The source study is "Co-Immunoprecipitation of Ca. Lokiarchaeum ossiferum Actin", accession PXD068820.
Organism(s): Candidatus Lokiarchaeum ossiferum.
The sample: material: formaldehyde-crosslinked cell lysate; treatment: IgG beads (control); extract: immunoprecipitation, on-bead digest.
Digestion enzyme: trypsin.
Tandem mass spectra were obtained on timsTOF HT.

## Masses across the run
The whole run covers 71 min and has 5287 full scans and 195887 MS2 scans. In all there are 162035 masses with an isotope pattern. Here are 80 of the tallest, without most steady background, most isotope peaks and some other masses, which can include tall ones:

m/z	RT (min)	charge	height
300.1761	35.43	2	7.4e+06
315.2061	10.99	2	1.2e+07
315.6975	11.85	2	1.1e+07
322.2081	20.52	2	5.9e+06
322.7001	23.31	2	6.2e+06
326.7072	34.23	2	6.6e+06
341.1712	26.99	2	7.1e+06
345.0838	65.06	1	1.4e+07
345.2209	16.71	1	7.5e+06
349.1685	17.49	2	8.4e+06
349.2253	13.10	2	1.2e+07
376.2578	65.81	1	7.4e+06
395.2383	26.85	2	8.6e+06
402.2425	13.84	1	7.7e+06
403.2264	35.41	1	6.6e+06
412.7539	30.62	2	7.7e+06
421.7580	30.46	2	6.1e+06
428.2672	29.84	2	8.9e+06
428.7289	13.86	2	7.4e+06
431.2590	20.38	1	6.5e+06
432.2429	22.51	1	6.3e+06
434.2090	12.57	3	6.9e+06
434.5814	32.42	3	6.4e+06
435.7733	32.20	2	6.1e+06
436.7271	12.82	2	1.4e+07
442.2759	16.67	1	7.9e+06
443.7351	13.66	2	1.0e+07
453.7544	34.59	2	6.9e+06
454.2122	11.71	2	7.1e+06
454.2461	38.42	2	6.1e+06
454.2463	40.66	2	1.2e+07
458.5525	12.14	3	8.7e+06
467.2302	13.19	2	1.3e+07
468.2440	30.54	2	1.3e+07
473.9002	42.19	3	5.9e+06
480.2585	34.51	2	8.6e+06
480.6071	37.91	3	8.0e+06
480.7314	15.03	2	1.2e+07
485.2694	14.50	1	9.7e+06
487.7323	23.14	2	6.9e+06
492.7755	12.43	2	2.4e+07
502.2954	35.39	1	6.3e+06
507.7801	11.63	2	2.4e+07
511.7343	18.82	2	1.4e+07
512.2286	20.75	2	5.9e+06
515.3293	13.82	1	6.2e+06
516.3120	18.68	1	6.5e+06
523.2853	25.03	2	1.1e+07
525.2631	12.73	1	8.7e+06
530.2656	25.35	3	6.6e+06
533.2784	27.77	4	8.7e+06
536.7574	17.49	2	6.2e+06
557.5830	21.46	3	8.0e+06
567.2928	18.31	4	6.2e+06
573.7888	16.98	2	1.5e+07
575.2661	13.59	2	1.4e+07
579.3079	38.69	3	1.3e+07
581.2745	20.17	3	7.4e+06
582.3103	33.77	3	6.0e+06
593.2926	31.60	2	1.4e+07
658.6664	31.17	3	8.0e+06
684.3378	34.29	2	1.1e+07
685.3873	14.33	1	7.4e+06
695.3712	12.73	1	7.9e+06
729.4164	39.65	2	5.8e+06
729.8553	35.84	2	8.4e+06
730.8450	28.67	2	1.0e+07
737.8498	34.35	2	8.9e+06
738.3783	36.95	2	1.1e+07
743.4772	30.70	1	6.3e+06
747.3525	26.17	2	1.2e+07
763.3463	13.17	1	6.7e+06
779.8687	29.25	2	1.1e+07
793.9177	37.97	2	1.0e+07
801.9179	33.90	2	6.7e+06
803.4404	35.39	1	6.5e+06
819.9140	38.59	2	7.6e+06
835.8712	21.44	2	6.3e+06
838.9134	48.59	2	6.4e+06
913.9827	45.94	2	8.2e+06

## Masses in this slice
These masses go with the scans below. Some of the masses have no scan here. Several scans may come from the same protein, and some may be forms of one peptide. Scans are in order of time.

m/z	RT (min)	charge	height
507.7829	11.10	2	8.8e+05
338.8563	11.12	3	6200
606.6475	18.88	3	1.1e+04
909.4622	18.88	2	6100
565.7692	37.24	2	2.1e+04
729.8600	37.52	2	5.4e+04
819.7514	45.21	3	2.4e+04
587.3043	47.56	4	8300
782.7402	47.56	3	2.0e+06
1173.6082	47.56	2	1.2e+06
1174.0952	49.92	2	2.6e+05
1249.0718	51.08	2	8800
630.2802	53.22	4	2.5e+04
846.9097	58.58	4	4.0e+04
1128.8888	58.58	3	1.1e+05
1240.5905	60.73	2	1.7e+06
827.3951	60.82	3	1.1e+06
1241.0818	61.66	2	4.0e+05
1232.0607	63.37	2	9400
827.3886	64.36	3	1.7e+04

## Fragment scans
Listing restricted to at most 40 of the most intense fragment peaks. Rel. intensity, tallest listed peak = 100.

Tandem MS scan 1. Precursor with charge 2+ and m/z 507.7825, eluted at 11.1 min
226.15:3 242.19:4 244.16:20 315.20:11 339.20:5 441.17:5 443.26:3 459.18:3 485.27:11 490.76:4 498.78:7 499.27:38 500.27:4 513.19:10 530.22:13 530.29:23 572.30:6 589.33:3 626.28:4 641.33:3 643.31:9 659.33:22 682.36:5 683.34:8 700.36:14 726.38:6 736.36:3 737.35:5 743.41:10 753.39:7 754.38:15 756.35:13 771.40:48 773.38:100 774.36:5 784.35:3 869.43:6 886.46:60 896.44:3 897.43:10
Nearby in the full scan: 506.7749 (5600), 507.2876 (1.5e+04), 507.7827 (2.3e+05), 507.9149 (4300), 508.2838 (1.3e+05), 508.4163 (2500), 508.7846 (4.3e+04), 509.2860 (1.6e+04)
Interpreted peaks: y2-H2O at 226.15 | b2 at 242.19 | y2 at 244.16 | y3 at 315.20 | b3-NH3 at 339.20 | y4 at 443.26 | internal NESQ at 459.18 | b4 at 485.27 | parent-H2O^2 at 498.78 | parent-NH3^2 at 499.27 | y5 at 530.29 | b5 at 572.30 | y6-H2O at 641.33 | y6 at 659.33 | b6-H2O at 682.36 | b6-NH3 at 683.34 | b6 at 700.36 | a7 at 743.41 | b7-H2O at 753.39 | b7-NH3 at 754.38 | y7-NH3 at 756.35 | b7 at 771.40 | y7 at 773.38 | y8-NH3 at 869.43 | y8 at 886.46
ID: KLNESQAPK [0.99]

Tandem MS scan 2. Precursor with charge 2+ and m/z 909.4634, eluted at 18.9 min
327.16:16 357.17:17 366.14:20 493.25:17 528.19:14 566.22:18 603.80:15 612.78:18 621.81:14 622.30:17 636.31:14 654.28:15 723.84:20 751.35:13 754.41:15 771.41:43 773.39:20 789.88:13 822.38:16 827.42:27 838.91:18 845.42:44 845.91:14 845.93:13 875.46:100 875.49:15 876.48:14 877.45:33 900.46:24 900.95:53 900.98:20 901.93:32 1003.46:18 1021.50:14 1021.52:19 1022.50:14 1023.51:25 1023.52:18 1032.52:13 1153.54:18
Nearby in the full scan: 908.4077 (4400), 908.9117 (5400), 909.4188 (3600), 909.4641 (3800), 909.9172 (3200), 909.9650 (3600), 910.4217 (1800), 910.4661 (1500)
Interpreted peaks: y5 at 636.31 | y6 at 751.35 | b7 at 771.41 | y7 at 822.38 | b15-H2O^2 at 827.42 | y15^2 at 845.42 | parent-H2O^2 at 900.46 | parent-NH3^2 at 900.95
ID: KLNESQAPKADNNFNK [0.90]

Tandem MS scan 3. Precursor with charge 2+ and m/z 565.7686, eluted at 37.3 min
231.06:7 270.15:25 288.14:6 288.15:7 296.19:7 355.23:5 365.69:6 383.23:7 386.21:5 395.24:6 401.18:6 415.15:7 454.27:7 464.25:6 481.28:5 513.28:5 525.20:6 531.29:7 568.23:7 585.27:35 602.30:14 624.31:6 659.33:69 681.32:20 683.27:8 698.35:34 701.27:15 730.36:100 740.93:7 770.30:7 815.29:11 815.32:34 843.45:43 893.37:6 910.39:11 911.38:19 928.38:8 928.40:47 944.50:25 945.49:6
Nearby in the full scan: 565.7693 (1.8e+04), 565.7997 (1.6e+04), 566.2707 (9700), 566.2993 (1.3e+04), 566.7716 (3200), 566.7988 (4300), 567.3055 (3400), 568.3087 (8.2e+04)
Interpreted peaks: b2 at 231.06 | internal QSAN at 401.18 | b4 at 415.15 | b5-H2O at 525.20 | b7-H2O at 683.27 | b7 at 701.27 | b8 at 815.32 | b9-H2O at 910.39 | b9-NH3 at 911.38 | b9 at 928.40
ID: DDPSQSANLLA [0.99]

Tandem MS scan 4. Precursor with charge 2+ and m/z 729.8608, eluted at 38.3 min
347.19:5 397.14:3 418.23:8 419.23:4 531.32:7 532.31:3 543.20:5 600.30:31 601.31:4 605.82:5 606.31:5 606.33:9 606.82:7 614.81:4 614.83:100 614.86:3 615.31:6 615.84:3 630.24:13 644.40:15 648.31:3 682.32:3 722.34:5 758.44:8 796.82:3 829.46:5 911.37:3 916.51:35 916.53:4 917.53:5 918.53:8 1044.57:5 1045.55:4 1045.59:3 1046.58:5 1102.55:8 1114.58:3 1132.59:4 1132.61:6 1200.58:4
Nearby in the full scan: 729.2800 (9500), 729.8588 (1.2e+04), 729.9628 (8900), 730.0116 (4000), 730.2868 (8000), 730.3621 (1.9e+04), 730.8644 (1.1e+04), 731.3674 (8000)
Interpreted peaks: y3 at 347.19 | b4-H2O at 397.14 | y4 at 418.23 | y5 at 531.32 | b5 at 543.20 | y12-H2O^2 at 605.82 | y12-NH3^2 at 606.31 | y12^2 at 614.83 | b6 at 630.24 | y6 at 644.40 | y7 at 758.44 | y8 at 829.46 | b9-NH3 at 911.37 | y9 at 916.51 | y10 at 1044.57 | y11-NH3 at 1114.58
ID: DDPSQSANLLAEAK [0.99]

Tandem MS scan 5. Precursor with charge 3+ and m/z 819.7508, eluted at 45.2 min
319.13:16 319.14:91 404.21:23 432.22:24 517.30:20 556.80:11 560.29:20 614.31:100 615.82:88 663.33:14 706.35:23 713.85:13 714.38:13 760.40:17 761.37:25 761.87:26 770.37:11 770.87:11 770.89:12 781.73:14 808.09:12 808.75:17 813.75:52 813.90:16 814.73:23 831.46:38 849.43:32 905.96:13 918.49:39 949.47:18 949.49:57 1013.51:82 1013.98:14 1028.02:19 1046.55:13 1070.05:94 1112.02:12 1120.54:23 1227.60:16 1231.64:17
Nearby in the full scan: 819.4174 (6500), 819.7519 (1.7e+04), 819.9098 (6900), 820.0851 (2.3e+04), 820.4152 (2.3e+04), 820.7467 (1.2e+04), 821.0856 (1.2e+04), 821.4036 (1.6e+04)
Interpreted peaks: b3 at 319.14 | b4 at 432.22 | b5 at 560.29 | b7 at 760.40 | parent-H2O^3 at 813.75 | y16^2 at 849.43 | y17^2 at 905.96 | y18^2 at 949.49 | y19^2 at 1013.51 | y20^2 at 1070.05
ID: NGFIQSLKDDPSQSAN(-nh3)LLAEAKK [0.20]; alternatively NGFIQSLKDDPSQ(-nh3)SANLLAEAKK [0.10]
These differ only in where the modification sits.

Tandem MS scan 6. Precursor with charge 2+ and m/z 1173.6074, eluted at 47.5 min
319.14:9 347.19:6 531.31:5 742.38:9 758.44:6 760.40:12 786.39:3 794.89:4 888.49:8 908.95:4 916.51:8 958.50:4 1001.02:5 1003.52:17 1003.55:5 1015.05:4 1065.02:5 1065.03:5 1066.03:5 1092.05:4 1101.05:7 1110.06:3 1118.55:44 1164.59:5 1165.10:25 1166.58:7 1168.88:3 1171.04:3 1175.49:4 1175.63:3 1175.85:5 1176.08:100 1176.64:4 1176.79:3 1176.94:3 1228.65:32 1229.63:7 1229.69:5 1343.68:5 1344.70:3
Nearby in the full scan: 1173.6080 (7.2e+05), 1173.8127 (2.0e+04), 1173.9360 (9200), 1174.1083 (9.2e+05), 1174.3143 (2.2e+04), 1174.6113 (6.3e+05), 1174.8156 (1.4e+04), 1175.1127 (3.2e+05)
Relative to scan 4, this peptide measures about 887.49 Da heavier. The peaks in common include scan 4's y3, y5, y7 and y9.
Interpreted peaks: b3 at 319.14 | y3 at 347.19 | y5 at 531.31 | b7-H2O at 742.38 | y7 at 758.44 | b7 at 760.40 | b15^2 at 794.89 | b8 at 888.49 | y9 at 916.51 | b9 at 1003.52 | b20^2 at 1065.03 | b21-NH3^2 at 1092.05 | b10 at 1118.55 | parent-H2O^2 at 1164.59 | parent-NH3^2 at 1165.10 | y12 at 1228.65 | y13 at 1343.68
ID: NGFIQSLKDDPSQSANLLAEAK [0.90]

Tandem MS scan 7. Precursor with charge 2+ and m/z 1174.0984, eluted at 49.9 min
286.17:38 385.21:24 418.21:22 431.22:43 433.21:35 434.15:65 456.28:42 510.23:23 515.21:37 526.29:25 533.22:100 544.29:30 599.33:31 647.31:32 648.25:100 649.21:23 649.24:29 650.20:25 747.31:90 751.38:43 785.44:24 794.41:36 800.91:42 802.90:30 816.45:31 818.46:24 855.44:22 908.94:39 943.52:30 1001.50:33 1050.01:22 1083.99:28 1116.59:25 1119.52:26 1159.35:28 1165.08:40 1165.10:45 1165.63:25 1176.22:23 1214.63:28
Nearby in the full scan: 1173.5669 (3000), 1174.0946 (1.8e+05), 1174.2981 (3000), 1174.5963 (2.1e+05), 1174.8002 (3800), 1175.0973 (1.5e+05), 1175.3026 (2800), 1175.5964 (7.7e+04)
Interpreted peaks: none made
ID: no reliable match

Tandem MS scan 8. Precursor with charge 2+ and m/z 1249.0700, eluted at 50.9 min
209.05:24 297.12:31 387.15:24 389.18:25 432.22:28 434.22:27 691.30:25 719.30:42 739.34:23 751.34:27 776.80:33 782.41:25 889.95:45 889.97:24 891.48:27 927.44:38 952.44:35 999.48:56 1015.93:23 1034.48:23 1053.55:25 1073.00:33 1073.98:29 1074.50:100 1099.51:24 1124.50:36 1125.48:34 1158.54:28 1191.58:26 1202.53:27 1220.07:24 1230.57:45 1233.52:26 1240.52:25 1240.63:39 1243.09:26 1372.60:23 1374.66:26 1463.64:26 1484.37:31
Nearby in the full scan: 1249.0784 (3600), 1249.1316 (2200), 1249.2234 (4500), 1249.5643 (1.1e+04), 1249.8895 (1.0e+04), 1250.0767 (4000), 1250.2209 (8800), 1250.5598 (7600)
Interpreted peaks: none made
ID: unknown

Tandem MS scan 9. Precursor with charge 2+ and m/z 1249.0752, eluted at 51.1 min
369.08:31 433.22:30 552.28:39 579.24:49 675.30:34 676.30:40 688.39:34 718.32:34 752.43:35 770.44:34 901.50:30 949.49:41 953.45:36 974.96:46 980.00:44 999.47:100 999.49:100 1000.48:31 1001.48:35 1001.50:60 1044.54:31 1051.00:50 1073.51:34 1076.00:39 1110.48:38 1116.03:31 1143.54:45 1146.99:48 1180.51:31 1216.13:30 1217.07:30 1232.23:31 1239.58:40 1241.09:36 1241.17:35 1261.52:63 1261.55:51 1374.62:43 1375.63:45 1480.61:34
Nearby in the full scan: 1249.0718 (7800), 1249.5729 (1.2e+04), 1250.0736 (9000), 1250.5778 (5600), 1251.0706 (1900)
Interpreted peaks: y5 at 675.30 | b6 at 718.32 | y16^2 at 999.47 | y8 at 999.49 | parent-CH4SO^2 at 1217.07 | y10 at 1261.55 | y11 at 1374.62 | y11 isotope at 1375.63 | b12-H2O at 1480.61
ID: EQQNAFYEILN(deam)M(ox)PNLNEEQR [0.65]

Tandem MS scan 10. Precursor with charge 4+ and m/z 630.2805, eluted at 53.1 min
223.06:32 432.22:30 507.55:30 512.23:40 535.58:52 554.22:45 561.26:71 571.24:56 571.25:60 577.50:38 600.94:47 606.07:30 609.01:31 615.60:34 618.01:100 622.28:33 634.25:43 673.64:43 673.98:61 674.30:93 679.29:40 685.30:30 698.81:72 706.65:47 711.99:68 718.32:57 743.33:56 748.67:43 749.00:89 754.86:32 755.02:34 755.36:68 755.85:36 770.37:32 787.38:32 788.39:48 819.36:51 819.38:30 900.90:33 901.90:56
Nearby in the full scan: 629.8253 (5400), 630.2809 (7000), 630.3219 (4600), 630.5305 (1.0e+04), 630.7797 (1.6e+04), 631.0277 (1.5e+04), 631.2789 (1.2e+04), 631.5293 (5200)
Interpreted peaks: y3 at 432.22 | b5-NH3 at 554.22 | y4 at 561.26 | b5 at 571.24 | b6 at 718.32 | y6-H2O at 770.37 | y6 at 788.39 | y13^2 at 819.36 | y14^2 at 900.90
ID: EQQNAFYEILNMPNLNEEQR and a calcium ion in place of two protons (+37.947 Da), position not fixed by the fragments [0.40]

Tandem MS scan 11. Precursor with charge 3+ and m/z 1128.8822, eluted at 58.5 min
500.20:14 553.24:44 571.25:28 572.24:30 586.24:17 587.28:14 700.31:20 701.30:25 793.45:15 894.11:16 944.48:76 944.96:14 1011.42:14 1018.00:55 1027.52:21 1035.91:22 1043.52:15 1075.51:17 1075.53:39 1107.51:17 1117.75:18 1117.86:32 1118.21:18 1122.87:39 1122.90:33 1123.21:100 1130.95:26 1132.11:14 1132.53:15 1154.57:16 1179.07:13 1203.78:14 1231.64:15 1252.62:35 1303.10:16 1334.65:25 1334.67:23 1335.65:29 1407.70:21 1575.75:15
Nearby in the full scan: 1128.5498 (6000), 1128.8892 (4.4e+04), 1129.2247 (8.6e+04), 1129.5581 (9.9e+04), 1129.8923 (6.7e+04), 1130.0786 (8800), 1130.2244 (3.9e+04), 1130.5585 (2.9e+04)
Interpreted peaks: b4 at 500.20 | b5-H2O at 553.24 | b5 at 571.25 | b6-H2O at 700.31 | b6-NH3 at 701.30 | y16^2 at 944.48 | y17^2 at 1018.00 | parent-H2O^3 at 1122.87 | parent-NH3^3 at 1123.21 | y21^2 at 1252.62 | y23^2 at 1407.70
ID: EQQNAFYEILNM(ox)PNLNEEQRN(deam)GFIQSLK [0.35]; alternatively EQQNAFYEILNM(ox)PN(deam)LNEEQRNGFIQSLK [0.05]; alternatively EQQNAFYEILNM(ox)PNLN(deam)EEQRNGFIQSLK [0.05]
These differ only in where the modification sits.

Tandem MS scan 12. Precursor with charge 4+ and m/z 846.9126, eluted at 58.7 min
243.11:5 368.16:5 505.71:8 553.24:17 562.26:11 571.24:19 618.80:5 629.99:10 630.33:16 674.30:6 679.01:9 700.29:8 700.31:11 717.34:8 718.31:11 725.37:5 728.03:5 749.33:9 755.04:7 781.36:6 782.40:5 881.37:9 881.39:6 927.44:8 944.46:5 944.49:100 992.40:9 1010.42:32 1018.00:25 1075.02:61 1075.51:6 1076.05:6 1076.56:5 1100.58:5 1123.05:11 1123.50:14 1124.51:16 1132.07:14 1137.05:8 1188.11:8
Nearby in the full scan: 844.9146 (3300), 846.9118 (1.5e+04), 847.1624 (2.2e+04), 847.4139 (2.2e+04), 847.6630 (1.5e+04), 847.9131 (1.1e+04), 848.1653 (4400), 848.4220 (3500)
Interpreted peaks: internal QN at 243.11 | b3-H2O at 368.16 | b5-H2O at 553.24 | b5 at 571.24 | y16^3 at 629.99 | y16^3 isotope at 630.33 | y17^3 at 679.01 | b6-H2O at 700.31 | b6 at 718.31 | y12^2 at 725.37 | y13^2 at 782.40 | b7 at 881.37 | y16^2 at 944.49 | b8-H2O at 992.40 | b8 at 1010.42 | y17^2 at 1018.00 | y18^2 at 1075.02 | y19-NH3^2 at 1123.05 | b9 at 1123.50 | b9 isotope at 1124.51 | y20^2 at 1188.11
ID: EQQNAFYEILNM(ox)PNLNEEQRN(deam)GFIQSLK [0.70]; alternatively EQQNAFYEILNM(ox)PNLNEEQ(deam)RNGFIQSLK [0.05]; alternatively EQQNAFYEILNM(ox)PNLNEEQRNGFIQ(deam)SLK [0.05]
These differ only in where the modification sits.

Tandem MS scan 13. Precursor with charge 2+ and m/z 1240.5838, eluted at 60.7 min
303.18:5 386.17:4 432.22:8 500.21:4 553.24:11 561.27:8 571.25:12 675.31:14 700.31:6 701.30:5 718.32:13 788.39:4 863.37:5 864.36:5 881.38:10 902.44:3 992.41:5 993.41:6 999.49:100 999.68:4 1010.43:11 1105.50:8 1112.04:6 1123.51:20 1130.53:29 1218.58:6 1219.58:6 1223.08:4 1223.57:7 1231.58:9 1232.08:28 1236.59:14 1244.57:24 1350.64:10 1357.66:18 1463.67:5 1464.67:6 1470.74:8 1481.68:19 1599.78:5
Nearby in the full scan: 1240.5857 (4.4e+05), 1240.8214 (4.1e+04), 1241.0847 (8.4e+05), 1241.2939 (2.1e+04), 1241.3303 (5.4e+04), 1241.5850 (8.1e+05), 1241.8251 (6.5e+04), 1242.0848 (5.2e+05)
Interpreted peaks: y2 at 303.18 | b3 at 386.17 | y3 at 432.22 | b4 at 500.21 | b5-H2O at 553.24 | y4 at 561.27 | b5 at 571.25 | y5 at 675.31 | b6-H2O at 700.31 | b6-NH3 at 701.30 | b6 at 718.32 | y6 at 788.39 | b7-H2O at 863.37 | b7-NH3 at 864.36 | b7 at 881.38 | y7 at 902.44 | b8-H2O at 992.41 | b8-H2O isotope at 993.41 | y8 at 999.49 | b8 at 1010.43 | b9-H2O at 1105.50 | y18^2 at 1112.04 | b9 at 1123.51 | y9 at 1130.53 | b10-H2O at 1218.58 | b10-NH3 at 1219.58 | parent-H2O^2 at 1231.58 | parent-NH3^2 at 1232.08 | b10 at 1236.59 | y10 at 1244.57 | b11 at 1350.64 | y11 at 1357.66 | b12-H2O at 1463.67 | b12-H2O isotope at 1464.67 | y12 at 1470.74 | b12 at 1481.68 | y13 at 1599.78
ID: EQQNAFYEILNMPNLNEEQR [0.95]

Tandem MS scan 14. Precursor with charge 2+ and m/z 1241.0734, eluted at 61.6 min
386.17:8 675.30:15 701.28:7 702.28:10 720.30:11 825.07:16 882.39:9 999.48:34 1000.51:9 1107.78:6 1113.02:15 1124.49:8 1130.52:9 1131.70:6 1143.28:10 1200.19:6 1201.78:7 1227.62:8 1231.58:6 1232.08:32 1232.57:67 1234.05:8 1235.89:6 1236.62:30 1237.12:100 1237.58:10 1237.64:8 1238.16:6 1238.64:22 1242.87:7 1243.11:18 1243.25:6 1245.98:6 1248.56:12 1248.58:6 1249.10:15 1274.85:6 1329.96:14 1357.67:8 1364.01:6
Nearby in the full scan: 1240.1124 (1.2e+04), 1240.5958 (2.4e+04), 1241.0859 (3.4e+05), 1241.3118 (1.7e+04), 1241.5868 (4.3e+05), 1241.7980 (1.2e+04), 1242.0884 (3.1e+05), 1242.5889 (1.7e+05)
Compared with scan 13, this peptide measures about 0.98 Da heavier. Recurring here: scan 13's b3, y5, y8 and y9. Shifted by that mass: that scan's b9 to 1124.49, b10 to 1237.58.
Interpreted peaks: b3 at 386.17 | y5 at 675.30 | b6-H2O at 701.28 | b6-NH3 at 702.28 | y8 at 999.48 | b9 at 1124.49 | y9 at 1130.52 | parent-H2O^2 at 1232.08 | parent-NH3^2 at 1232.57 | b10 at 1237.58
ID: EQQN(deam)AFYEILNMPNLNEEQR [0.80]

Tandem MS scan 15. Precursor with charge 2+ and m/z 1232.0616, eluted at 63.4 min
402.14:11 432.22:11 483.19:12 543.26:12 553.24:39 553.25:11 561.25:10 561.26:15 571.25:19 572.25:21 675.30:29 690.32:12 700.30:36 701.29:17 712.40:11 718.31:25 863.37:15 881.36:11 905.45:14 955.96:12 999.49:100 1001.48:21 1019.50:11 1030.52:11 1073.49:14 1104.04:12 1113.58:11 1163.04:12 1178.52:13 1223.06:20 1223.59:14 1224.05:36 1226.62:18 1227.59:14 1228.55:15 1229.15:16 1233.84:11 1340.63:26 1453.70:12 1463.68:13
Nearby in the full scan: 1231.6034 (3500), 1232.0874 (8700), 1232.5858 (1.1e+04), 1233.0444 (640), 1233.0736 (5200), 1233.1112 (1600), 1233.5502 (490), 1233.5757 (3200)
Interpreted peaks: y3 at 432.22 | b4-NH3 at 483.19 | y4-H2O at 543.26 | b5-H2O at 553.24 | y4 at 561.26 | b5 at 571.25 | y5 at 675.30 | a6 at 690.32 | b6-H2O at 700.30 | b6-NH3 at 701.29 | b6 at 718.31 | b7-H2O at 863.37 | b7 at 881.36 | y8 at 999.49 | parent-H2O^2 at 1223.06 | y11 at 1340.63 | y12 at 1453.70
ID: EQQNAFYEILN(-nh3)MPNLNEEQR [0.35]

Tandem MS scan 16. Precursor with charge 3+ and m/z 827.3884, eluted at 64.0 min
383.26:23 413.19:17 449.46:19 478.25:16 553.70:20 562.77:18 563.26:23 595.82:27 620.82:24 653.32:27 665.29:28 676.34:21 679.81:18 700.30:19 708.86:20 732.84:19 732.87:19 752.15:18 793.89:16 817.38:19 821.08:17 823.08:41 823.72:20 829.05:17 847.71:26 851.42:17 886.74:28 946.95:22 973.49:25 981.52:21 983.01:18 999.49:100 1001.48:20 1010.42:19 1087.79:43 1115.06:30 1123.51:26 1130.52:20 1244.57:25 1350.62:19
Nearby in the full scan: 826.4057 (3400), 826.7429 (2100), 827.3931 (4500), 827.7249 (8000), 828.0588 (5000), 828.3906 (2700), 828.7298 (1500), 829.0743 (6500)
The same neutral mass as scan 13, in a different charge state, but 3 min later. Recurring here: scan 13's b8, b9, b11, y8, y9 and y10.
Interpreted peaks: b6-H2O at 700.30 | y8 at 999.49 | b8 at 1010.42 | b9 at 1123.51 | y9 at 1130.52 | y10 at 1244.57 | b11 at 1350.62
ID: EQQNAFYEILNMPNLNEEQR [0.90]

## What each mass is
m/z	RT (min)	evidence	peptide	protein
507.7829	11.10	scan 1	KLNESQAPK	spa of Staphylococcus aureus, a contaminant
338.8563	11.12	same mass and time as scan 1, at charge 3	KLNESQAPK	spa of Staphylococcus aureus, a contaminant
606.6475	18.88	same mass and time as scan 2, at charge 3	KLNESQAPKADNNFNK	spa of Staphylococcus aureus, a contaminant
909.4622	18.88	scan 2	KLNESQAPKADNNFNK	spa of Staphylococcus aureus, a contaminant
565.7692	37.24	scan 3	DDPSQSANLLA	spa of Staphylococcus aureus, a contaminant
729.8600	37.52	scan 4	DDPSQSANLLAEAK	spa of Staphylococcus aureus, a contaminant
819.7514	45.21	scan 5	NGFIQSLKDDPSQSAN(-nh3)LLAEAKK (only a guess)	spa of Staphylococcus aureus, a contaminant, if the peptide is right
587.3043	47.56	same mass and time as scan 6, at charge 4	NGFIQSLKDDPSQSANLLAEAK	spa of Staphylococcus aureus, a contaminant
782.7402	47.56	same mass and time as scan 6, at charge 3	NGFIQSLKDDPSQSANLLAEAK	spa of Staphylococcus aureus, a contaminant
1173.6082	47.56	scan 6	NGFIQSLKDDPSQSANLLAEAK	spa of Staphylococcus aureus, a contaminant
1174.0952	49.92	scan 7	unassigned	-
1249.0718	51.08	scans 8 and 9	EQQNAFYEILN(deam)M(ox)PNLNEEQR (uncertain)	spa of Staphylococcus aureus, a contaminant, if the peptide is right
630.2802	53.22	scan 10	EQQNAFYEILNMPNLNEEQR + a calcium ion in place of two protons (+37.947 Da) (site open) (only a guess)	spa of Staphylococcus aureus, a contaminant, if the peptide is right
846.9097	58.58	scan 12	EQQNAFYEILNM(ox)PNLNEEQRN(deam)GFIQSLK (site uncertain)	spa of Staphylococcus aureus, a contaminant
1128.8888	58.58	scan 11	EQQNAFYEILNM(ox)PNLNEEQRN(deam)GFIQSLK (only a guess)	spa of Staphylococcus aureus, a contaminant, if the peptide is right
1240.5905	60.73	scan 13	EQQNAFYEILNMPNLNEEQR	spa of Staphylococcus aureus, a contaminant
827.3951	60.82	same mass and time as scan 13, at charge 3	EQQNAFYEILNMPNLNEEQR	spa of Staphylococcus aureus, a contaminant
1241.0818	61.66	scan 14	EQQN(deam)AFYEILNMPNLNEEQR (uncertain)	spa of Staphylococcus aureus, a contaminant, if the peptide is right
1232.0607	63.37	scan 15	EQQNAFYEILN(-nh3)MPNLNEEQR (only a guess)	spa of Staphylococcus aureus, a contaminant, if the peptide is right
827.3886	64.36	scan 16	EQQNAFYEILNMPNLNEEQR	spa of Staphylococcus aureus, a contaminant

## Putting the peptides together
- Scans 1, 2, 3, 4, 6, 12, 13 and 16: 7 peptides of Immunoglobulin G-binding protein A (spa, P38507, Staphylococcus aureus), a common contaminant. These scans cover residues 145-202 of its 508 residues. Scans 5, 9, 10, 11, 14 and 15 may belong here too.